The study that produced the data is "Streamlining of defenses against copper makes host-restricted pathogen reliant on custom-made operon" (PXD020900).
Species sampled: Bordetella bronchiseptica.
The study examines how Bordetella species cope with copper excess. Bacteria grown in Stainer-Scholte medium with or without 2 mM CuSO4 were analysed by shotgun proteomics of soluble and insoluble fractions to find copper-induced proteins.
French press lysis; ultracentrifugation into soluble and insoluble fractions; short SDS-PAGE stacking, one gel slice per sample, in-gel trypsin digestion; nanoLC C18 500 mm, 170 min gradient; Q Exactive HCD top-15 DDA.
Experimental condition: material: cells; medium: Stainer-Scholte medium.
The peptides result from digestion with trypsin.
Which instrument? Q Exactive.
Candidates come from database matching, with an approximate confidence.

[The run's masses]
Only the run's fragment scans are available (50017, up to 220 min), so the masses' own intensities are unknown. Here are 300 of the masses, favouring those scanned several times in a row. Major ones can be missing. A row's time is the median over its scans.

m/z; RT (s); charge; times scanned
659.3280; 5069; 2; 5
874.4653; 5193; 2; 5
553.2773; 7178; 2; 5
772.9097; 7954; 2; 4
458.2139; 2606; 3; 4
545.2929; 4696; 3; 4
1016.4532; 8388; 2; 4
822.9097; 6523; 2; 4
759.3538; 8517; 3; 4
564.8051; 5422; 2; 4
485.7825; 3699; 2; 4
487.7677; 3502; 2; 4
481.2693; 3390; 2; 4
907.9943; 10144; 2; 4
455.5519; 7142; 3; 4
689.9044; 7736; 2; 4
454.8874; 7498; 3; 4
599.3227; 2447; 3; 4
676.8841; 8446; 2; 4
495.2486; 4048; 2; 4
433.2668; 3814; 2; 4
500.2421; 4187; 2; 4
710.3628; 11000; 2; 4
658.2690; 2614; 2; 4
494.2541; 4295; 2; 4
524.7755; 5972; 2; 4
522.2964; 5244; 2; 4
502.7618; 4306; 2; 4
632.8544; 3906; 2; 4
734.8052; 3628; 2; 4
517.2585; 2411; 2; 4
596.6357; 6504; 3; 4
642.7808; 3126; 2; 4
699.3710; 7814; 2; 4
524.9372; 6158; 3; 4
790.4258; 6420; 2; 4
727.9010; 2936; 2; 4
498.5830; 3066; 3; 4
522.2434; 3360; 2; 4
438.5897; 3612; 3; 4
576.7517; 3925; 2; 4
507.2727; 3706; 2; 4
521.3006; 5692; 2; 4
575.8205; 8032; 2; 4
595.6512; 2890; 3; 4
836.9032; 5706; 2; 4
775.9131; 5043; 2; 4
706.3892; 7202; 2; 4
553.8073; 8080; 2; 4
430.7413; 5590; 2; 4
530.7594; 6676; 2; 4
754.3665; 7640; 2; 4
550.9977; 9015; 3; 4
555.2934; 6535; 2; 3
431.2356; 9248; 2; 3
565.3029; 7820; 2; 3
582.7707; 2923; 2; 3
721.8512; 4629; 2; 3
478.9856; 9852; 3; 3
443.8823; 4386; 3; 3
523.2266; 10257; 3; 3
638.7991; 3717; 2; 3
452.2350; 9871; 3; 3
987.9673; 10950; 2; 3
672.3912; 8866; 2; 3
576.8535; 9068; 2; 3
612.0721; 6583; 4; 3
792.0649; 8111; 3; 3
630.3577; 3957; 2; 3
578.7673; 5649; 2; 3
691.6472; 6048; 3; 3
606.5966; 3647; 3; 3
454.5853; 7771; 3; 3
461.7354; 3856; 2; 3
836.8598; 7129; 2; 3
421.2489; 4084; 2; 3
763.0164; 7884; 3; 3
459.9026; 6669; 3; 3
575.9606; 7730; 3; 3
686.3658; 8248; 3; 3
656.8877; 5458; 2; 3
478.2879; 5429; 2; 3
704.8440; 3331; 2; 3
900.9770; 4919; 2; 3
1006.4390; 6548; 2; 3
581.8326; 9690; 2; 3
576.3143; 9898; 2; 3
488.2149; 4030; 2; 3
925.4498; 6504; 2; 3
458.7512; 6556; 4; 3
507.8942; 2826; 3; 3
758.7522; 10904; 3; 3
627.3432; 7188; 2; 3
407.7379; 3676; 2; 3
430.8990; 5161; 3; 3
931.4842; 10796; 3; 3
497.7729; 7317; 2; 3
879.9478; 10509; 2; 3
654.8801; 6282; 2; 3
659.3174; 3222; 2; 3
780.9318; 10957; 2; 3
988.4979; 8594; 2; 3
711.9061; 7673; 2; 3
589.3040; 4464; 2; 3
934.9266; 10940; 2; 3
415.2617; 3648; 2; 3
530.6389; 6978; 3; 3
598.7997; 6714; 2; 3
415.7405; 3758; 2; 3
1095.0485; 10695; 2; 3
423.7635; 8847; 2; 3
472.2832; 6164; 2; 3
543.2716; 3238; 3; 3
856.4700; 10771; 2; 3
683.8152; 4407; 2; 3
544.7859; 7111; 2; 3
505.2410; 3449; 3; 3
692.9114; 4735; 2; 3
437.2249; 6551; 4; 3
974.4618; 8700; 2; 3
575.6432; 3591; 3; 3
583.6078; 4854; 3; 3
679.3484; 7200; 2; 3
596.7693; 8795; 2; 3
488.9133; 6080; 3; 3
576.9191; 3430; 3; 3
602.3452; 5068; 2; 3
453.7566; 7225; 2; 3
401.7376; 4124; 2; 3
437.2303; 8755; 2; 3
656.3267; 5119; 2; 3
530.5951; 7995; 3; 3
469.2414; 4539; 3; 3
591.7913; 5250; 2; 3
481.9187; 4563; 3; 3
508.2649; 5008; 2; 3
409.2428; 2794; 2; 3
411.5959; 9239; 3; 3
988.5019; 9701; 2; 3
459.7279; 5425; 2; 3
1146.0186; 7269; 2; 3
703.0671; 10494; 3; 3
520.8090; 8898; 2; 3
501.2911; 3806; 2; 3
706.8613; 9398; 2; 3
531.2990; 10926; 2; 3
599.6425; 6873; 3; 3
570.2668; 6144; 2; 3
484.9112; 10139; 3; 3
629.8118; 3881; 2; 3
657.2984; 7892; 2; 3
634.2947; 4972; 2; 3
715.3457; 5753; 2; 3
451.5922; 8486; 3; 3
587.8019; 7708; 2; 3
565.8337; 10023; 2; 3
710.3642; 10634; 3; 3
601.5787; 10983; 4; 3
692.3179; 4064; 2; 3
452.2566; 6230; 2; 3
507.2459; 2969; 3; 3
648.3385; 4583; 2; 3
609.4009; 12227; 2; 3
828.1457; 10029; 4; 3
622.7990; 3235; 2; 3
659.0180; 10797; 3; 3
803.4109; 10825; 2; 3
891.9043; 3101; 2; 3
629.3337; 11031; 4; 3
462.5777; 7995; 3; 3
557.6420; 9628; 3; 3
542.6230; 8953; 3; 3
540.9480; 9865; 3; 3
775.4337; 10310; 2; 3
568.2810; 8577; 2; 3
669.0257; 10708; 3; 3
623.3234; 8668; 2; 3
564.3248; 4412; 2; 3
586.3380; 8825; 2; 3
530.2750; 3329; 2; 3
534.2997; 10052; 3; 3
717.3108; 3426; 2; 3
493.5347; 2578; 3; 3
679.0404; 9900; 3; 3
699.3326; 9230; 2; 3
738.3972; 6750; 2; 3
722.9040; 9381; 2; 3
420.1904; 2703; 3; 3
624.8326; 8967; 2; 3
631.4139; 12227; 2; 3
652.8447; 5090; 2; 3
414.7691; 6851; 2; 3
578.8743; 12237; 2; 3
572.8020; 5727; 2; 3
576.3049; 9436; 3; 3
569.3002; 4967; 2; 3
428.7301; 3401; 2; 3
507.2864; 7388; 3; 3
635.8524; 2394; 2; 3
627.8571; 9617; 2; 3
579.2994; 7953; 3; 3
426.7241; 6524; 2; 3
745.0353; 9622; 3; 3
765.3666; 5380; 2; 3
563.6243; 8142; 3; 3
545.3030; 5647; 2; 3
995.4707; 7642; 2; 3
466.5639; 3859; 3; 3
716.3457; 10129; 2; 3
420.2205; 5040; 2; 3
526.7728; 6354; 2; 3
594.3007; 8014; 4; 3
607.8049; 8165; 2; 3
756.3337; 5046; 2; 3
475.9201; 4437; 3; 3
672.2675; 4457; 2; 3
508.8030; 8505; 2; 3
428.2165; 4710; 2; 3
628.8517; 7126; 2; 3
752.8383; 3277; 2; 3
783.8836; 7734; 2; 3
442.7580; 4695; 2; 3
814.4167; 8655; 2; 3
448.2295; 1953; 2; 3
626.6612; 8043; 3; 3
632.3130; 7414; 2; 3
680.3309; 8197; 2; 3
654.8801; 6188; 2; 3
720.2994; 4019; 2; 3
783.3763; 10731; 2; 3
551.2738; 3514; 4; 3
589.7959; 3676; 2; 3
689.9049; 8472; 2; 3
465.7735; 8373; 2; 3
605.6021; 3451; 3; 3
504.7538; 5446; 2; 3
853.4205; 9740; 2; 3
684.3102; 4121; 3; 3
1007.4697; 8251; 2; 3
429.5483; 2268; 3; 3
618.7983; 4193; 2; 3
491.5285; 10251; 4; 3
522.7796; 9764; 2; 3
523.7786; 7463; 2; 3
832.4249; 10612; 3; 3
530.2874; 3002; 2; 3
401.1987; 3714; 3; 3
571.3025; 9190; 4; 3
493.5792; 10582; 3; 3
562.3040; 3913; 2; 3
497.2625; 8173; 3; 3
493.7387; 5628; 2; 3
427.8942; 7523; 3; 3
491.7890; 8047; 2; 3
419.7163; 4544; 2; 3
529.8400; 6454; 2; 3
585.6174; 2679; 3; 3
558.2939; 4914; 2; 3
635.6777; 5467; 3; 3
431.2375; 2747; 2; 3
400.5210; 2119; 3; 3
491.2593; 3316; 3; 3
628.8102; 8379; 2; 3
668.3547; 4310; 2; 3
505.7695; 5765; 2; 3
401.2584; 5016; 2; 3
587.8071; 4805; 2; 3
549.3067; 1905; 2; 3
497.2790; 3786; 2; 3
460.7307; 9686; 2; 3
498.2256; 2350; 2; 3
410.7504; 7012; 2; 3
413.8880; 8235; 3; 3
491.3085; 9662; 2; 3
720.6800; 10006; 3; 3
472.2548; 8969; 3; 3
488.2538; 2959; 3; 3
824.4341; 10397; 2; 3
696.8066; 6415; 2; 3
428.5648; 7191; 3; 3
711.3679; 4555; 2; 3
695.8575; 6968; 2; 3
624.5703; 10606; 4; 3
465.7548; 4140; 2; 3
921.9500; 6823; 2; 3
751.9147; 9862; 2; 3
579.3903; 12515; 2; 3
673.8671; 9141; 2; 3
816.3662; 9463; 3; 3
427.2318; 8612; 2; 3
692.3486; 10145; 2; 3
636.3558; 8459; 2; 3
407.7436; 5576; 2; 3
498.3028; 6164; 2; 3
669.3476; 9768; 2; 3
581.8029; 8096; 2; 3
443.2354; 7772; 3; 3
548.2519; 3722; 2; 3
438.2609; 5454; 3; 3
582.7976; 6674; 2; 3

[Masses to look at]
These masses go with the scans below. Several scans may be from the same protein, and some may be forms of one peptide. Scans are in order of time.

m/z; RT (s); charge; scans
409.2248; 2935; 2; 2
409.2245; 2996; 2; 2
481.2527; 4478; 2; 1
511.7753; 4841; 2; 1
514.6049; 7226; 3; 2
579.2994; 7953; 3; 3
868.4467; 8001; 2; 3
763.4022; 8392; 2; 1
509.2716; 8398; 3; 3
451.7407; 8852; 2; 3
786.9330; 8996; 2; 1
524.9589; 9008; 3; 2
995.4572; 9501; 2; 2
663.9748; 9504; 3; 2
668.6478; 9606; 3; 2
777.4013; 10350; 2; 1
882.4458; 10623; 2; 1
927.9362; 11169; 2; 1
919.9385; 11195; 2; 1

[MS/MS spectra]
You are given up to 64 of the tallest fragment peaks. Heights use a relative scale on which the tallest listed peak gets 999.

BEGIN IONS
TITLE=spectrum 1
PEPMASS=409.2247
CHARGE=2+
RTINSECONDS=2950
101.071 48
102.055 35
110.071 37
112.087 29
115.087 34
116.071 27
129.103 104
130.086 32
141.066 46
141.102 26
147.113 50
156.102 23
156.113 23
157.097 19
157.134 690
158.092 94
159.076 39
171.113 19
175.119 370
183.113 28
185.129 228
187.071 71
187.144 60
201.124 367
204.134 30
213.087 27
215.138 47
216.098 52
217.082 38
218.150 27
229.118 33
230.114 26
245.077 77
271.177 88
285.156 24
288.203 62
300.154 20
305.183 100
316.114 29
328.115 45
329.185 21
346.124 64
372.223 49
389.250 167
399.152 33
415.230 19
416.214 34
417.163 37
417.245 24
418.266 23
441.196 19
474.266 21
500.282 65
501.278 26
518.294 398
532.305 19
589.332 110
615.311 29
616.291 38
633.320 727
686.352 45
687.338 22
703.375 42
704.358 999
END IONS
What each peak is: {"y1 +R": 175.119, "y2 +L": 288.203, "y3 +T": 389.250, "y4 +E": 518.294, "y5 +D": 633.320, "y6 +A": 704.358, "b2 +IA": 185.129, "b3 +D": 300.154, "y1-NH3": 158.092, "y2-NH3": 271.177, "y3-NH3": 372.223, "y4-H2O": 500.282, "y5-H2O": 615.311, "y5-NH3": 616.291, "y6-H2O": 686.352, "y6-NH3": 687.338, "a2": 157.134, "int AD-CO": 159.076, "int AD": 187.071, "int TL-CO": 187.144, "int TL": 215.138, "int DE-CO": 217.082, "int DE": 245.077, "int ADE": 316.114, "int DET-H2O": 328.115, "int DET": 346.124, "int ADET": 417.163, "imm. E": 102.055, "imm. R-NH3": 112.087}
Candidate sequences:
* IADETLR (99%)
From: Glutathione hydrolase proenzyme (ggt_1, A0ABR4RG73)

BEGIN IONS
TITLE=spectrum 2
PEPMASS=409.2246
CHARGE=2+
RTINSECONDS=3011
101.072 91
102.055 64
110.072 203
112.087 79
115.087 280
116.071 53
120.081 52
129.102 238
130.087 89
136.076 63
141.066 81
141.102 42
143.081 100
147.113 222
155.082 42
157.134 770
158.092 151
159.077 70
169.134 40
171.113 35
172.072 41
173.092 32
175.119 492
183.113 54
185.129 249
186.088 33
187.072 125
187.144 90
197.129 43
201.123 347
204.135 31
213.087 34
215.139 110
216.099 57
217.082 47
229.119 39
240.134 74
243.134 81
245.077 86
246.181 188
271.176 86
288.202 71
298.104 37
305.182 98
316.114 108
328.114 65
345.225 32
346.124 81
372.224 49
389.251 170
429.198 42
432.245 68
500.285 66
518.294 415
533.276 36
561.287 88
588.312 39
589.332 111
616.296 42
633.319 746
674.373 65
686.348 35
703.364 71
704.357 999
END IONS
Same precursor as scan 1. Recurring here: scan 1's b2, y1, y2, y3, y4, y5 and y6.
What each peak is: {"y1 +R": 175.119, "y2 +L": 288.202, "y3 +T": 389.251, "y4 +E": 518.294, "y5 +D": 633.319, "y6 +A": 704.357, "b2 +IA": 185.129, "b4 +DE": 429.198, "y1-NH3": 158.092, "y2-NH3": 271.176, "y3-NH3": 372.224, "y4-H2O": 500.285, "y5-NH3": 616.296, "y6-H2O": 686.348, "a2": 157.134, "int AD-CO": 159.077, "int AD": 187.072, "int TL-CO": 187.144, "int TL-H2O": 197.129, "int TL": 215.139, "int DE-CO": 217.082, "int DE": 245.077, "int ADE-H2O": 298.104, "int ADE": 316.114, "int DET-H2O": 328.114, "int DET": 346.124, "imm. E": 102.055, "imm. R-NH3": 112.087}
Candidate sequences:
* IADETLR (99%)
From: Glutathione hydrolase proenzyme (ggt_1, A0ABR4RG73)

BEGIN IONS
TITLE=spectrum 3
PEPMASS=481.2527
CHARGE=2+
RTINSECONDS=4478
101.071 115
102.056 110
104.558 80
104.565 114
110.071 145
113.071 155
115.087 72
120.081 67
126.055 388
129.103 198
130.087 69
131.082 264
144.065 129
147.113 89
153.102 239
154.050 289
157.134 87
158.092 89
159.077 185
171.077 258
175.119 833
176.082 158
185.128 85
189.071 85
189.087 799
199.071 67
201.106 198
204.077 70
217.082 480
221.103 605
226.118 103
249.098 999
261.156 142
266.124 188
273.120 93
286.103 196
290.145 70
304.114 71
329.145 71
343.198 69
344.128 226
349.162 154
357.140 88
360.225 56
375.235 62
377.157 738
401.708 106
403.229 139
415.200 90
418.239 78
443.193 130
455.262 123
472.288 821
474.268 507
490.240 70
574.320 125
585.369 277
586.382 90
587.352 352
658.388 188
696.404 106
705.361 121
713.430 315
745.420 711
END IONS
What each peak is: {"y1 +R": 175.119, "y2 +D": 290.145, "y3 +L": 403.229, "y4 +A": 474.268, "y5 +L": 587.352, "y6 +A": 658.388, "y7 +S": 745.420, "b2 +SE": 217.082, "b3 +S": 304.114, "y1-NH3": 158.092, "y2-NH3": 273.120, "b2-H2O": 199.071, "b3-H2O": 286.103, "b4-H2O": 357.140, "a2": 189.087, "int SALA": 343.198, "imm. E": 102.056}
Candidate sequences:
* SESALALDR (99%)
From: Glutathione hydrolase proenzyme (ggt_1, A0ABR4RG73)

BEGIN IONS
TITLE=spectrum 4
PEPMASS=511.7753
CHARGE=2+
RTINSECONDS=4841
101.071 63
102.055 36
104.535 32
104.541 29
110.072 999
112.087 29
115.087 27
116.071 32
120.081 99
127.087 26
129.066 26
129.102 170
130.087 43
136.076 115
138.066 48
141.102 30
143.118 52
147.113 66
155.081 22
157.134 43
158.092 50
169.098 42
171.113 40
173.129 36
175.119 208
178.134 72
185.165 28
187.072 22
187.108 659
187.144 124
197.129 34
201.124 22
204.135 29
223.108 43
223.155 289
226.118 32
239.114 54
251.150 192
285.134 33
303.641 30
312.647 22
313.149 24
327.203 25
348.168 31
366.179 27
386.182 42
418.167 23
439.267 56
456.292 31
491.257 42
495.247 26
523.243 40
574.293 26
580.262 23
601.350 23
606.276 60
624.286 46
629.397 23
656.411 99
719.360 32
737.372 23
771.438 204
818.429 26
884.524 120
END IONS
What each peak is: {"y2 +PA": 187.108, "b2 +HT": 239.114, "b3 +F": 386.182, "b4 +H": 523.243, "b5 +T": 624.286, "b5^2+": 312.647, "b6 +L": 737.372, "y2-H2O": 169.098, "b5-H2O": 606.276, "b5-H2O^2+": 303.641, "b6-H2O": 719.360, "b7-H2O": 818.429, "a4": 495.247, "int VP": 197.129, "int FH": 285.134, "imm. H": 110.072, "imm. F": 120.081}
Candidate sequences:
* HTFHTLVPA (99%)
From: Glutathione hydrolase proenzyme (ggt_1, A0ABR4RG73)

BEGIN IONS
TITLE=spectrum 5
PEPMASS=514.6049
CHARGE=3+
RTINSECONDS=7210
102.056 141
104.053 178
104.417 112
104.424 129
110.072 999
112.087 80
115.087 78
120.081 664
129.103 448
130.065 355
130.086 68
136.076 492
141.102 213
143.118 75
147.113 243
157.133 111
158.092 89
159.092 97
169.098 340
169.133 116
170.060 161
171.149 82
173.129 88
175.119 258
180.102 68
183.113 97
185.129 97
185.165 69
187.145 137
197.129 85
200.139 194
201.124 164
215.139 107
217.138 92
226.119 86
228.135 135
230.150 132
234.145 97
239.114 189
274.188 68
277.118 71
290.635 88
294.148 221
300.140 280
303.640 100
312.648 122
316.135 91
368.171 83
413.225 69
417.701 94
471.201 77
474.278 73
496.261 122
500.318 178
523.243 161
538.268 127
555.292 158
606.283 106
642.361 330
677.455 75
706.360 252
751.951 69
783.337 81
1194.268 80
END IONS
Relative to scan 4, the neutral mass is about 519.26 Da heavier. Shared peaks include scan 4's b2, b4 and b5^2+. Shifted by that mass: scan 4's y2 to 706.360 (y6 here).
What each peak is: {"y1 +K": 147.113, "y2 +M[Oxidation]": 294.148, "y4 +ML": 538.268, "y6 +PA": 706.360, "b2 +HT": 239.114, "b4 +FH": 523.243, "b5^2+ +T": 312.648, "y1-H2O": 129.103, "y1-NH3": 130.086, "y2-CH4SO": 230.150, "y2-NH3": 277.118, "y6-CH4SO": 642.361, "b3-H2O": 368.171, "b5-H2O": 606.283, "b5-H2O^2+": 303.640, "int PAM": 300.140, "imm. M": 104.053, "imm. H": 110.072, "imm. F": 120.081}
Candidate sequences:
* HTFHTLVPAMLM[Oxidation]K (98%)
From: Glutathione hydrolase proenzyme (ggt_1, A0ABR4RG73)

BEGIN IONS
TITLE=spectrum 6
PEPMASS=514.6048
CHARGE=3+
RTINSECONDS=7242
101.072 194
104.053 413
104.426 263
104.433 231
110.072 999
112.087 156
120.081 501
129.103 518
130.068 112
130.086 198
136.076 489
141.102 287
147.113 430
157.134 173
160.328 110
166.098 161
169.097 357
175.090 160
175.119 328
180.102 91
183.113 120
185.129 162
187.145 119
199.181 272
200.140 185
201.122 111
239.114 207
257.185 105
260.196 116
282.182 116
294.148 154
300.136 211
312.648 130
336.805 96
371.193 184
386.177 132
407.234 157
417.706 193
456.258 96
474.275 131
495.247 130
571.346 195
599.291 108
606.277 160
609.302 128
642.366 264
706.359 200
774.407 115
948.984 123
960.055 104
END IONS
The same precursor as scan 5. Shared peaks include that scan's b2, b5^2+, y1, y2 and y6.
What each peak is: {"y1 +K": 147.113, "y2 +M[Oxidation]": 294.148, "y3 +L": 407.234, "y5 +AM": 609.302, "y6 +P": 706.359, "b2 +HT": 239.114, "b3 +F": 386.177, "b5^2+ +HT": 312.648, "y1-H2O": 129.103, "y1-NH3": 130.086, "y4-CH4SO": 474.275, "y6-CH4SO": 642.366, "b5-H2O": 606.277, "int PAM": 300.136, "imm. M": 104.053, "imm. H": 110.072, "imm. F": 120.081}
Candidate sequences:
* HTFHTLVPAMLM[Oxidation]K (98%)
From: Glutathione hydrolase proenzyme (ggt_1, A0ABR4RG73)

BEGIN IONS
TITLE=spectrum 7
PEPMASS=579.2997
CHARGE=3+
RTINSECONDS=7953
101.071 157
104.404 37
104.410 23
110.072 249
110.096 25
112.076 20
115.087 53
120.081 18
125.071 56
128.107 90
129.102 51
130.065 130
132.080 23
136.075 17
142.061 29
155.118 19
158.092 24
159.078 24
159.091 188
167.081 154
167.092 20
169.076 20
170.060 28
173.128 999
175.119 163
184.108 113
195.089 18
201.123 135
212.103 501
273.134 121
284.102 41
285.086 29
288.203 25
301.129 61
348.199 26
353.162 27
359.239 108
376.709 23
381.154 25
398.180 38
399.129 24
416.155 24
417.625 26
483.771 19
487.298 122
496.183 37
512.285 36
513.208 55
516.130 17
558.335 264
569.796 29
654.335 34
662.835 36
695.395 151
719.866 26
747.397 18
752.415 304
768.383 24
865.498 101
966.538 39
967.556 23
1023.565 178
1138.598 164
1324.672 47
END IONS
What each peak is: {"y1 +R": 175.119, "y2 +I": 288.203, "y3 +A": 359.239, "y4 +Q": 487.298, "y5 +A": 558.335, "y6 +H": 695.395, "y6^2+": 348.199, "y7 +G": 752.415, "y7^2+": 376.709, "y8 +L": 865.498, "y9 +T": 966.538, "y9^2+": 483.771, "y10 +G": 1023.565, "y10^2+": 512.285, "y11 +D": 1138.598, "y11^2+": 569.796, "y12 +W": 1324.672, "y12^2+": 662.835, "y13^2+ +N": 719.866, "y14^2+ +P": 768.383, "b2 +TV": 201.123, "y1-NH3": 158.092, "y12-NH3^2+": 654.335, "a2": 173.128, "int GT": 159.078, "int PN-CO": 184.108, "int PN": 212.103, "int NW-CO": 273.134, "int NW": 301.129, "int PNW": 398.180, "int NWD": 416.155, "int PNWD": 513.208, "imm. Q": 101.071, "imm. H": 110.072, "imm. W": 159.091}
Candidate sequences:
* TVPNWDGTLGHAQAIR (99%)
From: Glutathione hydrolase proenzyme (ggt_1, A0ABR4RG73)

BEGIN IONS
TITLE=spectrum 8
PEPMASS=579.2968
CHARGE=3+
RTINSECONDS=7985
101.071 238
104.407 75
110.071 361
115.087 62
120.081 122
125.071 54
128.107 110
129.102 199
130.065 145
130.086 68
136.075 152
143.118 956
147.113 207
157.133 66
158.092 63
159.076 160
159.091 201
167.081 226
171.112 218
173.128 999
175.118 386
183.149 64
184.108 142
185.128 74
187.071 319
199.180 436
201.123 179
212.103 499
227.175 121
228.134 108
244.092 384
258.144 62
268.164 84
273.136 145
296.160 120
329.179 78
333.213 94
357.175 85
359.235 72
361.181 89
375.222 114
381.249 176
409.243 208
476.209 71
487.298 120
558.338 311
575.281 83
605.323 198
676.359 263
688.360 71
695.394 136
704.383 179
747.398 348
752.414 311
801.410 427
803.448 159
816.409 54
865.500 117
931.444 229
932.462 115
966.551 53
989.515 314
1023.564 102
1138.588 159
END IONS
Same precursor as scan 7. Shared peaks include that scan's y4, y5, y6, y7, y8, y9, y10 and y11.
What each peak is: {"y1 +R": 175.118, "y4 +QAI": 487.298, "y5 +A": 558.338, "y6 +H": 695.394, "y7 +G": 752.414, "y8 +L": 865.500, "y9 +T": 966.551, "y10 +G": 1023.564, "y11 +D": 1138.588, "b2 +TV": 201.123, "y1-NH3": 158.092, "a2": 173.128, "int GTLG": 329.179, "imm. Q": 101.071, "imm. H": 110.071, "imm. W": 159.091}
Candidate sequences:
* TVPNWDGTLGHAQAIR (90%)
From: Glutathione hydrolase proenzyme (ggt_1, A0ABR4RG73)

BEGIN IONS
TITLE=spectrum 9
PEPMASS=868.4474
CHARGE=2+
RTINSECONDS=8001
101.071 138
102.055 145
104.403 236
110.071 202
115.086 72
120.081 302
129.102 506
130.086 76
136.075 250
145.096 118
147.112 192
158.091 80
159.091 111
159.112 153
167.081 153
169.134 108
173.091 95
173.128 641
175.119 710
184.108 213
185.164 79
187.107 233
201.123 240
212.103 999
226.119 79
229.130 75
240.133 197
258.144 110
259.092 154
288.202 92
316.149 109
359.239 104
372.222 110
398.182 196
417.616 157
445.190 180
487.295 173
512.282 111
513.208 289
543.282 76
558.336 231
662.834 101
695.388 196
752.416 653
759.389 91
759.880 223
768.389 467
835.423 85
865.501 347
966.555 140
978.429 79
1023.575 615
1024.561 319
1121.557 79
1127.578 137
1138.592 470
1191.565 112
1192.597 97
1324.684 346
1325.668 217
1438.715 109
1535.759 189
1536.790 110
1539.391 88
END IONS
Same neutral mass as scan 7, in a different charge state. Shared peaks include scan 7's y8, y9, y10, y10^2+, y11, y12, y12^2+ and y14^2+.
What each peak is: {"y1 +R": 175.119, "y2 +I": 288.202, "y3 +A": 359.239, "y4 +Q": 487.295, "y5 +A": 558.336, "y6 +H": 695.388, "y7 +G": 752.416, "y8 +L": 865.501, "y9 +T": 966.555, "y10 +G": 1023.575, "y10^2+": 512.282, "y11 +D": 1138.592, "y12 +W": 1324.684, "y12^2+": 662.834, "y13 +N": 1438.715, "y14 +P": 1535.759, "y14^2+": 768.389, "b2 +TV": 201.123, "y1-NH3": 158.091, "y11-NH3": 1121.557, "y14-H2O^2+": 759.389, "y14-NH3^2+": 759.880, "a2": 173.128, "int PN-CO": 184.108, "int PN": 212.103, "int PNW": 398.182, "int PNWD": 513.208, "imm. Q": 101.071, "imm. H": 110.071, "imm. W": 159.091}
Candidate sequences:
* TVPNWDGTLGHAQAIR (99%)
From: Glutathione hydrolase proenzyme (ggt_1, A0ABR4RG73)

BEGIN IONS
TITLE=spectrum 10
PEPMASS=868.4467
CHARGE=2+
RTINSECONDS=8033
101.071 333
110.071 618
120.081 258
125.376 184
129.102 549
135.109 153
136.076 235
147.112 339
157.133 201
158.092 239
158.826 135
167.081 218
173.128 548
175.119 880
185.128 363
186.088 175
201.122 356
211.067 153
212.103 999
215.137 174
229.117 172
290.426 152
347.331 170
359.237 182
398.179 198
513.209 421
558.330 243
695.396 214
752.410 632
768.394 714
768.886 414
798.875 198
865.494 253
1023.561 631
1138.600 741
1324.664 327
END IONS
Same precursor as scan 9. Recurring here: that scan's y5, y6, y7, y8, y10, y11, y12 and y14^2+.
What each peak is: {"y1 +R": 175.119, "y3 +AI": 359.237, "y5 +AQ": 558.330, "y6 +H": 695.396, "y7 +G": 752.410, "y8 +L": 865.494, "y10 +GT": 1023.561, "y11 +D": 1138.600, "y12 +W": 1324.664, "y14^2+ +PN": 768.394, "b2 +TV": 201.122, "y1-NH3": 158.092, "a2": 173.128, "int AI-CO": 157.133, "int AI": 185.128, "int PN": 212.103, "int TL": 215.137, "int PNW": 398.179, "int PNWD": 513.209, "imm. Q": 101.071, "imm. H": 110.071}
Candidate sequences:
* TVPNWDGTLGHAQAIR (99%)
From: Glutathione hydrolase proenzyme (ggt_1, A0ABR4RG73)

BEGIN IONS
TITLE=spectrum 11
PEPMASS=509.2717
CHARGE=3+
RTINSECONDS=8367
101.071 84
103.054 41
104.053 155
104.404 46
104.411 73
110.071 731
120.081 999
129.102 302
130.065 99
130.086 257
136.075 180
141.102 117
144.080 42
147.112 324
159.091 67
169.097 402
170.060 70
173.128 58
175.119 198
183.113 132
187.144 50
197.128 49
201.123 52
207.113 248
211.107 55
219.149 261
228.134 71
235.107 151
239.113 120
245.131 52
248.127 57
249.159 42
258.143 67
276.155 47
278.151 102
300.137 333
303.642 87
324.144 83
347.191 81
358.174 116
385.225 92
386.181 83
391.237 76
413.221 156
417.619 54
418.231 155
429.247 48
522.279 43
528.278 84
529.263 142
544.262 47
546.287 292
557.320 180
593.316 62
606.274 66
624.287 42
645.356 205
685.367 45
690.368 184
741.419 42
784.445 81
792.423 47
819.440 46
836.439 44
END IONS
Against scan 6, this peptide measures about 16.00 Da lighter. Recurring here: that scan's b2, b3 and y1. Moved by the same mass: that scan's y2 to 278.151, y3 to 391.237, y5 to 593.316, y6 to 690.368.
What each peak is: {"y1 +K": 147.112, "y2 +M": 278.151, "y3 +L": 391.237, "y4 +M": 522.279, "y5 +A": 593.316, "y6 +P": 690.368, "b2 +HT": 239.113, "b3 +F": 386.181, "b5 +HT": 624.287, "b7 +LV": 836.439, "y1-H2O": 129.102, "y1-NH3": 130.086, "b5-H2O": 606.274, "b5-H2O^2+": 303.642, "int PAM": 300.137, "int PAML": 413.221, "int PAMLM": 544.262, "imm. M": 104.053, "imm. H": 110.071, "imm. F": 120.081}
Candidate sequences:
* HTFHTLVPAMLMK (99%)
From: Glutathione hydrolase proenzyme (ggt_1, A0ABR4RG73)

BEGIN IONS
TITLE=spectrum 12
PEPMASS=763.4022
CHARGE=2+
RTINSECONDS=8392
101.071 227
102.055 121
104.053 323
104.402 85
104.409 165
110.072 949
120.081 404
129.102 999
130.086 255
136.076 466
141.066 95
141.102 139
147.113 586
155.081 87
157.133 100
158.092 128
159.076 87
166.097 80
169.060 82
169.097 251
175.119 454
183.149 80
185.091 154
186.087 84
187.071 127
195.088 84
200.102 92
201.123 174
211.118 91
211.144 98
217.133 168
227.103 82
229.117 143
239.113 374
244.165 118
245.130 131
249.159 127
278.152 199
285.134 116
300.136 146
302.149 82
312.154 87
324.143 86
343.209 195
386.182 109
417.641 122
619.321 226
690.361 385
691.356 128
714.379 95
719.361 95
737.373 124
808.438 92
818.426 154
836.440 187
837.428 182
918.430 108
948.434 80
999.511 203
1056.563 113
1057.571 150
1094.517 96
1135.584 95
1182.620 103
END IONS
Same neutral mass as scan 11, at another charge and at about the same time. The peaks in common include that scan's b2, b3, b7, y1, y2 and y6.
What each peak is: {"y1 +K": 147.113, "y2 +M": 278.152, "y6": 690.361, "b2 +HT": 239.113, "b3 +F": 386.182, "b6 +HTL": 737.373, "b7 +V": 836.440, "y1-H2O": 129.102, "y1-NH3": 130.086, "b6-H2O": 719.361, "b7-H2O": 818.426, "a2": 211.118, "int PAM": 300.136, "imm. M": 104.053, "imm. H": 110.072, "imm. F": 120.081}
Candidate sequences:
* HTFHTLVPAMLMK (99%)
From: Glutathione hydrolase proenzyme (ggt_1, A0ABR4RG73)

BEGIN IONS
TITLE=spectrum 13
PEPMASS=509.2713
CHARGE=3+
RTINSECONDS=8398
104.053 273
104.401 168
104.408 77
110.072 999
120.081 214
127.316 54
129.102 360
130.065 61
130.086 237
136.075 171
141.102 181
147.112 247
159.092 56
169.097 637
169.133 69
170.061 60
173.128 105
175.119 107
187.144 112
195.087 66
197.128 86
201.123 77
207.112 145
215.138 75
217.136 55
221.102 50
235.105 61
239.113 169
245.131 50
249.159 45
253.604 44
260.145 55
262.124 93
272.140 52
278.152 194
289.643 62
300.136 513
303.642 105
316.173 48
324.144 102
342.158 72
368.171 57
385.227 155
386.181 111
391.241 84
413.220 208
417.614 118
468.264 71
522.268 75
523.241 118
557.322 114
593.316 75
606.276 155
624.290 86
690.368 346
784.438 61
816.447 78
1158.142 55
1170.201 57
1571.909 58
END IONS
The same precursor as scan 11. Recurring here: scan 11's b2, b3, b5, y1, y2, y3, y5 and y6.
What each peak is: {"y1 +K": 147.112, "y2 +M": 278.152, "y3 +L": 391.241, "y5 +AM": 593.316, "y6 +P": 690.368, "b2 +HT": 239.113, "b3 +F": 386.181, "b4 +H": 523.241, "b4^2+": 262.124, "b5 +T": 624.290, "y1-H2O": 129.102, "y1-NH3": 130.086, "y2-H2O": 260.145, "b2-H2O": 221.102, "b3-H2O": 368.171, "b5-H2O": 606.276, "b5-H2O^2+": 303.642, "int PA-CO": 141.102, "int PA": 169.097, "int VP-CO": 169.133, "int TL-CO": 187.144, "int VP": 197.128, "int TL": 215.138, "int ML-CO": 217.136, "int ML": 245.131, "int PAM": 300.136, "int PAML": 413.220, "imm. M": 104.053, "imm. H": 110.072, "imm. F": 120.081}
Candidate sequences:
* HTFHTLVPAMLMK (99%)
From: Glutathione hydrolase proenzyme (ggt_1, A0ABR4RG73)

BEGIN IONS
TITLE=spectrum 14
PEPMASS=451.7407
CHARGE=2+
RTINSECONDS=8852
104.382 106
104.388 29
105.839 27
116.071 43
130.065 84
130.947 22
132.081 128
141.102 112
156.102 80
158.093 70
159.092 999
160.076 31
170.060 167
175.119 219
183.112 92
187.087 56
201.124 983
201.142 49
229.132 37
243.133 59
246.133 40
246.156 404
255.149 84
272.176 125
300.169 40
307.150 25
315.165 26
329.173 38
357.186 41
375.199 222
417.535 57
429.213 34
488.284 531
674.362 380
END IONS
What each peak is: {"y1 +R": 175.119, "y2 +A": 246.156, "y3 +E": 375.199, "y4 +L": 488.284, "y5 +W": 674.362, "y1-NH3": 158.093, "y2-NH3": 229.132, "y3-H2O": 357.186, "y5-NH3^2+": 329.173, "a2": 201.124, "int LE": 243.133, "int LW-CO": 272.176, "int LW": 300.169, "int WLE": 429.213, "imm. W": 159.092}
Candidate sequences:
* DLWLEAR (99%)
From: Glutathione hydrolase proenzyme (ggt_1, A0ABR4RG73)

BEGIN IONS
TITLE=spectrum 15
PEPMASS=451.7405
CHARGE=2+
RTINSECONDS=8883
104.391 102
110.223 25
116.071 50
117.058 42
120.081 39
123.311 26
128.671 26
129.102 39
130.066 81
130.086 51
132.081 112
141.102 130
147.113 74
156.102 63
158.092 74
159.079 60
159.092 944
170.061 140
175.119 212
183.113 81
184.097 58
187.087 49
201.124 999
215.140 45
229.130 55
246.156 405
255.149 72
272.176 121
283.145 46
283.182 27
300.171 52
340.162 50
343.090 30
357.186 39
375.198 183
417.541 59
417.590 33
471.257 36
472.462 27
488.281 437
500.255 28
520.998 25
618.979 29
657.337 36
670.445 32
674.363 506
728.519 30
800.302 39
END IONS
Same precursor as scan 14. Recurring here: that scan's y1, y2, y3, y4 and y5.
What each peak is: {"y1 +R": 175.119, "y2 +A": 246.156, "y3 +E": 375.198, "y4 +L": 488.281, "y5 +W": 674.363, "y1-NH3": 158.092, "y2-NH3": 229.130, "y3-H2O": 357.186, "y4-NH3": 471.257, "a2": 201.124, "int LW-CO": 272.176, "int LW": 300.171, "imm. W": 159.092}
Candidate sequences:
* DLWLEAR (99%)
From: Glutathione hydrolase proenzyme (ggt_1, A0ABR4RG73)

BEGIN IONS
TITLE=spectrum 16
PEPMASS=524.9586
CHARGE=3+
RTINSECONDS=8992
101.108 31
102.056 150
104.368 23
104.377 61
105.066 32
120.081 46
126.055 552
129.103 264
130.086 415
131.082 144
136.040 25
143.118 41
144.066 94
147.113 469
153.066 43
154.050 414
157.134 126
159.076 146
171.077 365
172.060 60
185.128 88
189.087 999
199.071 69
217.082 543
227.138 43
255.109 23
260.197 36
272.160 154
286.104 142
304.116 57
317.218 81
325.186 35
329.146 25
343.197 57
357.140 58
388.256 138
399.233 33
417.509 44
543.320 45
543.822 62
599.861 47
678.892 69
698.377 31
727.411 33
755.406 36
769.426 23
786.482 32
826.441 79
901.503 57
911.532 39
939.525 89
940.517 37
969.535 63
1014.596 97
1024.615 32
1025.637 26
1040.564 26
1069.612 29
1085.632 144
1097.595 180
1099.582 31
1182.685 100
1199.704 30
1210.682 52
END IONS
Relative to scan 3, this peptide measures about 611.36 Da heavier. Recurring here: that scan's b2 and b3. Moved by the same mass: that scan's y1 to 786.482 (y7 here), y2 to 901.503 (y8 here), y3 to 1014.596 (y9 here), y4 to 1085.632 (y10 here).
What each peak is: {"y1 +K": 147.113, "y2 +I": 260.197, "y3 +G": 317.218, "y4 +A": 388.256, "y7 +RIE": 786.482, "y8 +D": 901.503, "y9 +L": 1014.596, "y10 +A": 1085.632, "y10^2+": 543.320, "y11^2+ +L": 599.861, "y13^2+ +SA": 678.892, "b2 +SE": 217.082, "b3 +S": 304.116, "y1-H2O": 129.103, "y1-NH3": 130.086, "b2-H2O": 199.071, "b3-H2O": 286.104, "b4-H2O": 357.140, "a2": 189.087, "int SA-CO": 131.082, "int AL-CO": 157.134, "int SA": 159.076, "int AL": 185.128, "int SAL": 272.160, "int SALA": 343.197, "int RIE": 399.233, "imm. K": 101.108, "imm. E": 102.056}
Candidate sequences:
* SESALALDRIEAGIK (99%)
From: Glutathione hydrolase proenzyme (ggt_1, A0ABR4RG73)

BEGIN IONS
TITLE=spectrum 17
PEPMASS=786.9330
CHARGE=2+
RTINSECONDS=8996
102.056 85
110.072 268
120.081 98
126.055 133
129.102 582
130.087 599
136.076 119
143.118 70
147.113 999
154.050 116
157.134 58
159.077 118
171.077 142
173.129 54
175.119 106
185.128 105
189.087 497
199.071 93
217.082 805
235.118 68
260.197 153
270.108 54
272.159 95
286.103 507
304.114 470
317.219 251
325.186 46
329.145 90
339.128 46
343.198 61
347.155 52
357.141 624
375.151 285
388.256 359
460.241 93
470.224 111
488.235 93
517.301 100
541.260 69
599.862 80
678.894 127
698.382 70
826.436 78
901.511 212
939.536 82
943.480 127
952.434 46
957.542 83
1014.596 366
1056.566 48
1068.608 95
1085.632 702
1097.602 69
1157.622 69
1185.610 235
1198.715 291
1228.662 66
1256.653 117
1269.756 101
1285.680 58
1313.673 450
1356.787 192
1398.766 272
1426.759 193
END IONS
Same neutral mass as scan 16, at another charge and at about the same time. The peaks in common include that scan's y2, y3, y4, y8, y9, y10, y11^2+ and y13^2+.
What each peak is: {"y1 +K": 147.113, "y2 +I": 260.197, "y3 +G": 317.219, "y4 +A": 388.256, "y5 +E": 517.301, "y8 +DRI": 901.511, "y9 +L": 1014.596, "y10 +A": 1085.632, "y11 +L": 1198.715, "y11^2+": 599.862, "y12 +A": 1269.756, "y13 +S": 1356.787, "y13^2+": 678.894, "b2 +SE": 217.082, "b3 +S": 304.114, "b4 +A": 375.151, "b5 +L": 488.235, "b9": 943.480, "b10 +I": 1056.566, "b11 +E": 1185.610, "b12 +A": 1256.653, "b13 +G": 1313.673, "b14 +I": 1426.759, "y1-H2O": 129.102, "y1-NH3": 130.087, "y10-NH3": 1068.608, "b2-H2O": 199.071, "b3-H2O": 286.103, "b4-H2O": 357.141, "b5-H2O": 470.224, "b6-H2O": 541.260, "a2": 189.087, "a4": 347.155, "a5": 460.241, "a11": 1157.622, "a12": 1228.662, "a13": 1285.680, "a14": 1398.766, "int AL-CO": 157.134, "int SA": 159.077, "int AL": 185.128, "int SAL": 272.159, "int SALA": 343.198, "imm. E": 102.056}
Candidate sequences:
* SESALALDRIEAGIK (99%)
From: Glutathione hydrolase proenzyme (ggt_1, A0ABR4RG73)

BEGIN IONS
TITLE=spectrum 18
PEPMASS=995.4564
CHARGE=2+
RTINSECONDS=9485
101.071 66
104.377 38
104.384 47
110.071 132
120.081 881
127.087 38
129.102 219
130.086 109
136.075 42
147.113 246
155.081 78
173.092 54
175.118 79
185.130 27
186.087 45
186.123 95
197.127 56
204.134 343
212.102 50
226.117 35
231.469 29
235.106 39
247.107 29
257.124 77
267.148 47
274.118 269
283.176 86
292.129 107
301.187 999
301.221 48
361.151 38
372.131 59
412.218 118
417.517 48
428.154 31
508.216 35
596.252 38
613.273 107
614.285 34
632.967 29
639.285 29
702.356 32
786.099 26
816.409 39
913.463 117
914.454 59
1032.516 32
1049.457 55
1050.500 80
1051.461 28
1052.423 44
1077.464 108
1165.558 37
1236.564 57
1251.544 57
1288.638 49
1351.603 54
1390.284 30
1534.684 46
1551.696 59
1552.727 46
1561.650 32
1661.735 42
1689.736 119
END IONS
What each peak is: {"y1 +K": 147.113, "y2 +G": 204.134, "y3 +P": 301.187, "y6 +C[Carbamidomethyl]LQ": 702.356, "y7 +N": 816.409, "y8 +P": 913.463, "y9 +H": 1050.500, "y10 +D": 1165.558, "y11 +A": 1236.564, "y12 +D": 1351.603, "y14 +SL": 1551.696, "b3 +GSF": 292.129, "b10": 1077.464, "b14": 1561.650, "b15 +Q": 1689.736, "y1-H2O": 129.102, "y1-NH3": 130.086, "y2-H2O": 186.123, "y3-H2O": 283.176, "y4-NH3": 412.218, "y14-NH3": 1534.684, "b3-H2O": 274.118, "b5-H2O": 508.216, "a15": 1661.735, "int PG-CO": 127.087, "int PG": 155.081, "int PN": 212.102, "int QP": 226.117, "int SF": 235.106, "int PNC[Carbamidomethyl]": 372.131, "int PNC[Carbamidomethyl]LQ": 613.273, "imm. Q": 101.071, "imm. H": 110.071, "imm. F": 120.081}
Candidate sequences:
* GSFFSLDADHPNC[Carbamidomethyl]LQPGK (99%)
From: Glutathione hydrolase proenzyme (ggt_1, A0ABR4RG73)

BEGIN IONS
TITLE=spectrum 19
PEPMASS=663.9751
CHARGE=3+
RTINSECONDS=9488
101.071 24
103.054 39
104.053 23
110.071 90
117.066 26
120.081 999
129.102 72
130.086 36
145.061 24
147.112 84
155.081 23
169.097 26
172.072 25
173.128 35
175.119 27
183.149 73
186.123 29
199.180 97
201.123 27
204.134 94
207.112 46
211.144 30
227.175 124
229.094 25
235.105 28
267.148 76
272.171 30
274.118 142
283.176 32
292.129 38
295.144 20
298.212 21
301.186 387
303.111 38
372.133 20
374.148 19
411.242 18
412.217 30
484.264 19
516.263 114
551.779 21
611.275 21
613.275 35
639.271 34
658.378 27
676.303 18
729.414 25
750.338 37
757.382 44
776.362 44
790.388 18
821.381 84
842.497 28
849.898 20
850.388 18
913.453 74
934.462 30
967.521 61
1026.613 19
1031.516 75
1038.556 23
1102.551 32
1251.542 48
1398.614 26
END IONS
Same neutral mass as scan 18, at another charge and at about the same time. Recurring here: scan 18's b3, y1, y2, y3 and y8.
What each peak is: {"y1 +K": 147.112, "y2 +G": 204.134, "y3 +P": 301.186, "y8": 913.453, "y12^2+": 676.303, "y14^2+ +SL": 776.362, "y15^2+ +F": 849.898, "b2 +GS": 145.061, "b3 +F": 292.129, "y1-H2O": 129.102, "y1-NH3": 130.086, "y2-H2O": 186.123, "y3-H2O": 283.176, "y4-NH3": 412.217, "b3-H2O": 274.118, "a2": 117.066, "int PG": 155.081, "int SL-CO": 173.128, "int SL": 201.123, "int SF-CO": 207.112, "int SF": 235.105, "int FF-CO": 267.148, "int FF": 295.144, "int PNC[Carbamidomethyl]": 372.133, "int PNC[Carbamidomethyl]LQ": 613.275, "imm. Q": 101.071, "imm. H": 110.071, "imm. F": 120.081}
Candidate sequences:
* GSFFSLDADHPNC[Carbamidomethyl]LQPGK (90%)
From: Glutathione hydrolase proenzyme (ggt_1, A0ABR4RG73)

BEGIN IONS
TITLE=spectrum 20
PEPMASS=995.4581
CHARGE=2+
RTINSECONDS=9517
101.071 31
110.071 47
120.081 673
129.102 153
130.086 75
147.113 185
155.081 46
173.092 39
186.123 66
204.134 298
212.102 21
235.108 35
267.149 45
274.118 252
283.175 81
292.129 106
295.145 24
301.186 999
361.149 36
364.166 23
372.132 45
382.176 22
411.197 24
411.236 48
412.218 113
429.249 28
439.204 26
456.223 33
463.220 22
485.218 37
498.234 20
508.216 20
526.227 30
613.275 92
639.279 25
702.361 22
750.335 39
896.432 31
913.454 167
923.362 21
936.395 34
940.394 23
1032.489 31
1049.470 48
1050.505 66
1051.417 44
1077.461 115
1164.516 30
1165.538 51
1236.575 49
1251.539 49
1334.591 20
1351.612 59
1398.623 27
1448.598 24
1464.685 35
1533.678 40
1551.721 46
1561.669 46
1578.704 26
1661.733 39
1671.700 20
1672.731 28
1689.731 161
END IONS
The same neutral mass as scan 19, in a different charge state and at about the same time. Recurring here: that scan's b3, y1, y2, y3 and y8.
What each peak is: {"y1 +K": 147.113, "y2 +G": 204.134, "y3 +P": 301.186, "y4 +Q": 429.249, "y6 +C[Carbamidomethyl]L": 702.361, "y8 +PN": 913.454, "y9 +H": 1050.505, "y10 +D": 1165.538, "y11 +A": 1236.575, "y12 +D": 1351.612, "y13 +L": 1464.685, "y14 +S": 1551.721, "b3 +GSF": 292.129, "b5 +FS": 526.227, "b9": 940.394, "b10 +H": 1077.461, "b13 +PNC[Carbamidomethyl]": 1448.598, "b14 +L": 1561.669, "b15 +Q": 1689.731, "y1-H2O": 129.102, "y1-NH3": 130.086, "y2-H2O": 186.123, "y3-H2O": 283.175, "y4-H2O": 411.236, "y4-NH3": 412.218, "y8-NH3": 896.432, "b3-H2O": 274.118, "b5-H2O": 508.216, "a5": 498.234, "a10": 1049.470, "a14": 1533.678, "a15": 1661.733, "int PG": 155.081, "int PN": 212.102, "int SF": 235.108, "int FF-CO": 267.149, "int FF": 295.145, "int SFF-H2O": 364.166, "int PNC[Carbamidomethyl]": 372.132, "int SFF": 382.176, "int FSLD": 463.220, "int PNC[Carbamidomethyl]L": 485.218, "int PNC[Carbamidomethyl]LQ": 613.275, "imm. Q": 101.071, "imm. H": 110.071, "imm. F": 120.081}
Candidate sequences:
* GSFFSLDADHPNC[Carbamidomethyl]LQPGK (99%)
From: Glutathione hydrolase proenzyme (ggt_1, A0ABR4RG73)

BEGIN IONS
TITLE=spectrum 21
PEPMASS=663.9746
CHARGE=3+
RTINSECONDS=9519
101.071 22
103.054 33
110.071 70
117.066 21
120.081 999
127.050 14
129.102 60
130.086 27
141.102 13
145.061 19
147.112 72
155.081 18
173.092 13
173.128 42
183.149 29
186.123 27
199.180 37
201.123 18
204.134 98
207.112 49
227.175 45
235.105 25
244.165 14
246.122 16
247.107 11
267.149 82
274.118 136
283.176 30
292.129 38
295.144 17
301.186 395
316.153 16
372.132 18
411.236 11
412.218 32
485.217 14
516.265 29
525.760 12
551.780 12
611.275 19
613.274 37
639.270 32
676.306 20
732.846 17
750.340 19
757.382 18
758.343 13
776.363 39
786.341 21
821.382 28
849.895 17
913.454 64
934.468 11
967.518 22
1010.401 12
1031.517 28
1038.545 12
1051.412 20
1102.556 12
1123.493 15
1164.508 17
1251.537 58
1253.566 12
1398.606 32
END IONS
The same neutral mass as scan 20, in a different charge state and at about the same time. The peaks in common include scan 20's b3, y1, y2, y3 and y8.
What each peak is: {"y1 +K": 147.112, "y2 +G": 204.134, "y3 +P": 301.186, "y8": 913.454, "y9^2+ +H": 525.760, "y12^2+ +DAD": 676.306, "y13^2+ +L": 732.846, "y14^2+ +S": 776.363, "y15^2+ +F": 849.895, "b2 +GS": 145.061, "b3 +F": 292.129, "y1-H2O": 129.102, "y1-NH3": 130.086, "y2-H2O": 186.123, "y3-H2O": 283.176, "y4-H2O": 411.236, "y4-NH3": 412.218, "b2-H2O": 127.050, "b3-H2O": 274.118, "a2": 117.066, "int PG": 155.081, "int SL-CO": 173.128, "int SL": 201.123, "int SF-CO": 207.112, "int SF": 235.105, "int FF-CO": 267.149, "int FF": 295.144, "int PNC[Carbamidomethyl]": 372.132, "int PNC[Carbamidomethyl]L": 485.217, "int PNC[Carbamidomethyl]LQ": 613.274, "imm. Q": 101.071, "imm. H": 110.071, "imm. F": 120.081}
Candidate sequences:
* GSFFSLDADHPNC[Carbamidomethyl]LQPGK (99%)
From: Glutathione hydrolase proenzyme (ggt_1, A0ABR4RG73)
Probably co-isolated: LLAPIAM[Oxidation]EEGLR, 2+, precursor 664.87. Ions: b2 227.175, y6 750.340, y7 821.382, y8 934.468, y9 1031.517, y10 1102.556

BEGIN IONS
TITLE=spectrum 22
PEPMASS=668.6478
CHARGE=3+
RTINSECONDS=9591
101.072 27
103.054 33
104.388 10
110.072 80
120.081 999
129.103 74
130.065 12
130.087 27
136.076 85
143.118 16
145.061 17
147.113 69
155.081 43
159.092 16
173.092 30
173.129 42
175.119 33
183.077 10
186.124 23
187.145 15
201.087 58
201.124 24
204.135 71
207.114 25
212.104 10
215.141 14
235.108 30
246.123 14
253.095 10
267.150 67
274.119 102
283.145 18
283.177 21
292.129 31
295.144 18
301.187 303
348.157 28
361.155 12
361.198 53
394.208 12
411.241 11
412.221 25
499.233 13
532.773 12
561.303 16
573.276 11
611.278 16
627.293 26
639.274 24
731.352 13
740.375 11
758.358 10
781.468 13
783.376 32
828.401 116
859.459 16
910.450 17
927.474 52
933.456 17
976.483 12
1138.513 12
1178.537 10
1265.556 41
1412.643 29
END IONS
What each peak is: {"y1 +K": 147.113, "y2 +G": 204.135, "y3 +P": 301.187, "y8": 927.474, "y9^2+ +H": 532.773, "y14^2+": 783.376, "b2 +GS": 145.061, "b3 +F": 292.129, "y1-H2O": 129.103, "y1-NH3": 130.087, "y2-H2O": 186.124, "y3-H2O": 283.177, "y4-NH3": 412.221, "y8-NH3": 910.450, "b3-H2O": 274.119, "int PG": 155.081, "int SL-CO": 173.129, "int SL": 201.124, "int SF-CO": 207.114, "int PN": 212.104, "int SF": 235.108, "int DH": 253.095, "int FF-CO": 267.150, "int FF": 295.144, "int PNC[Propionamide]L": 499.233, "int PNC[Propionamide]LQ": 627.293, "imm. Q": 101.072, "imm. H": 110.072, "imm. F": 120.081}
Candidate sequences:
* GSFFSLDADHPNC[Propionamide]LQPGK (35%)
From: Glutathione hydrolase proenzyme (ggt_1, A0ABR4RG73), if the peptide is right

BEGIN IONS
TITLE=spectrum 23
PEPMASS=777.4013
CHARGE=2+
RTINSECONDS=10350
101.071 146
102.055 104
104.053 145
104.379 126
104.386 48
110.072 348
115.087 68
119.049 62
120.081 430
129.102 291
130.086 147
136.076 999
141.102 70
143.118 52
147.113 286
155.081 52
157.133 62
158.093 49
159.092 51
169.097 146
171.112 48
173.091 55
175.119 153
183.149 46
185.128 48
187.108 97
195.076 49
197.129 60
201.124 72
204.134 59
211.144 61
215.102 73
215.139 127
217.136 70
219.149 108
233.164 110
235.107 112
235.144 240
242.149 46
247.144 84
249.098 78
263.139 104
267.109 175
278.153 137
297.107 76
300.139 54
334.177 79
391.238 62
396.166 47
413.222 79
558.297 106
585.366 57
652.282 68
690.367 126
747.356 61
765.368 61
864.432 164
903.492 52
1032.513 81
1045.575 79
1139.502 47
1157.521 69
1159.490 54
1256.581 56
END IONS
Compared with scan 11, this peptide measures about 27.99 Da heavier. Shared peaks include that scan's y1, y2, y3 and y6. Moved by the same mass: scan 11's b2 to 267.109, b5 to 652.282, b7 to 864.432.
What each peak is: {"y1 +K": 147.113, "y2 +M": 278.153, "y3 +L": 391.238, "y6 +PAM": 690.367, "b2 +[Formyl]-HT": 267.109, "b5 +FHT": 652.282, "b6 +L": 765.368, "b7 +V": 864.432, "y1-H2O": 129.102, "y1-NH3": 130.086, "b2-H2O": 249.098, "b3-H2O": 396.166, "b6-H2O": 747.356, "int PAM": 300.139, "int PAML": 413.222, "imm. M": 104.053, "imm. H": 110.072, "imm. F": 120.081}
Candidate sequences:
* [Formyl]-HTFHTLVPAMLMK (85%)
From: Glutathione hydrolase proenzyme (ggt_1, A0ABR4RG73)

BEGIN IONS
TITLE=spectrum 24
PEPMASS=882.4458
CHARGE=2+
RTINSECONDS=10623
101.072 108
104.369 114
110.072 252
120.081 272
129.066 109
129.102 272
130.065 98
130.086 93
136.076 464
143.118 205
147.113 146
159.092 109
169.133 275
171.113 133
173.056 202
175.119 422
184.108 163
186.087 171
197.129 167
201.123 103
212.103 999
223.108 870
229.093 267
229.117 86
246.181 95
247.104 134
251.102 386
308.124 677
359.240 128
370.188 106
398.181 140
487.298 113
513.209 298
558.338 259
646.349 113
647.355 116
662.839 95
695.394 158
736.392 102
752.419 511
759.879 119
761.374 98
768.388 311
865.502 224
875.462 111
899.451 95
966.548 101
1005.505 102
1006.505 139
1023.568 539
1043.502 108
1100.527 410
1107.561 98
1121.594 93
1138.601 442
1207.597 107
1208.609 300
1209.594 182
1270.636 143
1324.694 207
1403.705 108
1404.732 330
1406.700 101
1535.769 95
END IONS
Relative to scan 9, the neutral mass is about 28.00 Da heavier. The peaks in common include scan 9's y7, y8, y9, y10, y11, y12^2+, y14 and y14^2+. Moved by the same mass: scan 9's b2 to 229.117.
What each peak is: {"y1 +R": 175.119, "y3 +AI": 359.240, "y4 +Q": 487.298, "y5 +A": 558.338, "y6 +H": 695.394, "y7 +G": 752.419, "y8 +L": 865.502, "y9 +T": 966.548, "y10 +G": 1023.568, "y11 +D": 1138.601, "y12^2+ +W": 662.839, "y14 +PN": 1535.769, "y14^2+": 768.388, "b2 +[Formyl]-TV": 229.117, "y14-NH3^2+": 759.879, "a2": 201.123, "int PNW": 398.181, "int PNWD": 513.209, "imm. Q": 101.072, "imm. H": 110.072, "imm. W": 159.092}
Candidate sequences:
* [Formyl]-TVPNWDGTLGHAQAIR (85%)
From: Glutathione hydrolase proenzyme (ggt_1, A0ABR4RG73)

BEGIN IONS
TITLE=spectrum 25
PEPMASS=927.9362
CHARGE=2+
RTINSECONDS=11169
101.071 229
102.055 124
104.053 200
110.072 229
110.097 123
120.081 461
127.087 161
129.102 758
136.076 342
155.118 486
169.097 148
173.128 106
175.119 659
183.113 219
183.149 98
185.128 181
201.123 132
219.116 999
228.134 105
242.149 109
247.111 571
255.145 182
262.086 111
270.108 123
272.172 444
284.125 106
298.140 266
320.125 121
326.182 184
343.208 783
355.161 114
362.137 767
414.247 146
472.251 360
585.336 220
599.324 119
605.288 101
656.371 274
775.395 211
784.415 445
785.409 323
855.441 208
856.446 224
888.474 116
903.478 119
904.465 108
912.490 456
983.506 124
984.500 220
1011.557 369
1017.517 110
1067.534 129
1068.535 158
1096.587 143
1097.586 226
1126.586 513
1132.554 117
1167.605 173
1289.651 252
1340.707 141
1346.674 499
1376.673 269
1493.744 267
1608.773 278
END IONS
What each peak is: {"y1 +R": 175.119, "y2 +P": 272.172, "y3 +A": 343.208, "y4 +E": 472.251, "y5 +I": 585.336, "y6 +A": 656.371, "y8 +QQ": 912.490, "y9 +V": 1011.557, "y10 +D": 1126.586, "y11 +Y": 1289.651, "y12 +G": 1346.674, "y13 +F": 1493.744, "y14 +D": 1608.773, "b2 +M[Oxidation]V": 247.111, "b3 +D": 362.137, "y2-NH3": 255.145, "y3-NH3": 326.182, "b2-CH4SO": 183.113, "b3-CH4SO": 298.140, "a2": 219.116, "int AP": 169.097, "int AI": 185.128, "int VQ": 228.134, "int DFG": 320.125, "imm. Q": 101.071, "imm. E": 102.055, "imm. M": 104.053, "imm. F": 120.081, "imm. Y": 136.076}
Candidate sequences:
* M[Oxidation]VDFGYDVQQAIEAPR (99%)
From: Glutathione hydrolase proenzyme (ggt_1, A0ABR4RG73)
Probably co-isolated: M[Oxidation]SMNPFDEIAVEEATR, 2+, precursor 928.41. Ions: y5 605.288, y7 775.395, y8 888.474, y9 1017.517, y10 1132.554, y12 1376.673

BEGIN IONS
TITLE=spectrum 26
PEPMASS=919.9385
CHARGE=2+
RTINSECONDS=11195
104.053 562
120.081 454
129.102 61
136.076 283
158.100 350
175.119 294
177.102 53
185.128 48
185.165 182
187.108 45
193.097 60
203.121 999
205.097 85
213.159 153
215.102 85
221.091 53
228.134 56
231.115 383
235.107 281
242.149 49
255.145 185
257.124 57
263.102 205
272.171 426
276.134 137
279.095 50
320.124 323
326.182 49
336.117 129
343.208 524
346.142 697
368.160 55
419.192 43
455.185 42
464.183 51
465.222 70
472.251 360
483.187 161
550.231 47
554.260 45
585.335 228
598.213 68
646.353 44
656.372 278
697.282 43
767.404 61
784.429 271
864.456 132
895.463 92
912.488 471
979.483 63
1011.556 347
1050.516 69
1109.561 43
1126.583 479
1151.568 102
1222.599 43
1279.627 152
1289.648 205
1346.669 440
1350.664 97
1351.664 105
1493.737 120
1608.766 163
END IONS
Against scan 25, the neutral mass is about 16.00 Da lighter. Shared peaks include scan 25's y6, y8, y9, y10, y11, y12, y13 and y14. Shifted by that mass: that scan's b2 to 231.115, b3 to 346.142.
What each peak is: {"y1 +R": 175.119, "y2 +P": 272.171, "y3 +A": 343.208, "y4 +E": 472.251, "y5 +I": 585.335, "y6 +A": 656.372, "y7 +Q": 784.429, "y8 +Q": 912.488, "y9 +V": 1011.556, "y10 +D": 1126.583, "y11 +Y": 1289.648, "y12 +G": 1346.669, "y13 +F": 1493.737, "y14 +D": 1608.766, "b2 +MV": 231.115, "b3 +D": 346.142, "b5 +FG": 550.231, "y2-NH3": 255.145, "y3-NH3": 326.182, "y7-NH3": 767.404, "y8-NH3": 895.463, "y10-NH3": 1109.561, "a2": 203.121, "int FG-CO": 177.102, "int AI": 185.128, "int VD-CO": 187.108, "int GY-CO": 193.097, "int FG": 205.097, "int VD": 215.102, "int GY": 221.091, "int VQ": 228.134, "int DF-CO": 235.107, "int QQ": 257.124, "int DF": 263.102, "int YD": 279.095, "int DFG": 320.124, "int GYD": 336.117, "int FGY": 368.160, "int VDFG": 419.192, "int DFGY": 483.187, "imm. M": 104.053, "imm. F": 120.081, "imm. Y": 136.076}
Candidate sequences:
* MVDFGYDVQQAIEAPR (99%)
From: Glutathione hydrolase proenzyme (ggt_1, A0ABR4RG73)

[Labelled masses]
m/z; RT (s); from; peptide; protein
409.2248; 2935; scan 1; IADETLR; Glutathione hydrolase proenzyme (A0ABR4RG73)
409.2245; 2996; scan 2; IADETLR; Glutathione hydrolase proenzyme (A0ABR4RG73)
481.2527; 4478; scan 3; SESALALDR; Glutathione hydrolase proenzyme (A0ABR4RG73)
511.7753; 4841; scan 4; HTFHTLVPA; Glutathione hydrolase proenzyme (A0ABR4RG73)
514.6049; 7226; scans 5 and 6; HTFHTLVPAMLM[Oxidation]K; Glutathione hydrolase proenzyme (A0ABR4RG73)
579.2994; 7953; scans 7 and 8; TVPNWDGTLGHAQAIR; Glutathione hydrolase proenzyme (A0ABR4RG73)
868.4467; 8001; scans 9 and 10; TVPNWDGTLGHAQAIR; Glutathione hydrolase proenzyme (A0ABR4RG73)
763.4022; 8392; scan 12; HTFHTLVPAMLMK; Glutathione hydrolase proenzyme (A0ABR4RG73)
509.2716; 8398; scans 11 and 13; HTFHTLVPAMLMK; Glutathione hydrolase proenzyme (A0ABR4RG73)
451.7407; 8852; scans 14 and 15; DLWLEAR; Glutathione hydrolase proenzyme (A0ABR4RG73)
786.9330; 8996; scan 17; SESALALDRIEAGIK; Glutathione hydrolase proenzyme (A0ABR4RG73)
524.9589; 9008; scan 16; SESALALDRIEAGIK; Glutathione hydrolase proenzyme (A0ABR4RG73)
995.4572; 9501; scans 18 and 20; GSFFSLDADHPNC[Carbamidomethyl]LQPGK; Glutathione hydrolase proenzyme (A0ABR4RG73)
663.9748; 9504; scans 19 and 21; GSFFSLDADHPNC[Carbamidomethyl]LQPGK; Glutathione hydrolase proenzyme (A0ABR4RG73)
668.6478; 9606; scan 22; GSFFSLDADHPNC[Propionamide]LQPGK (only a guess); Glutathione hydrolase proenzyme (A0ABR4RG73), if the peptide is right
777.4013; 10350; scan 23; [Formyl]-HTFHTLVPAMLMK; Glutathione hydrolase proenzyme (A0ABR4RG73)
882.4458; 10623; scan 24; [Formyl]-TVPNWDGTLGHAQAIR; Glutathione hydrolase proenzyme (A0ABR4RG73)
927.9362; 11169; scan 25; M[Oxidation]VDFGYDVQQAIEAPR; Glutathione hydrolase proenzyme (A0ABR4RG73)
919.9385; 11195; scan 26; MVDFGYDVQQAIEAPR; Glutathione hydrolase proenzyme (A0ABR4RG73)

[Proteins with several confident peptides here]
- Scans 1, 2, 3, 4, 5, 6, 7, 8, 9, 10, 11, 12, 13, 14, 15, 16, 17, 18, 19, 20, 21, 23, 24, 25 and 26: 9 peptides of Glutathione hydrolase proenzyme (ggt_1, A0ABR4RG73). These scans cover residues 338-352, 406-436, 463-478, 491-504 and 515-530 of its 553 residues. Scan 22 may belong here too.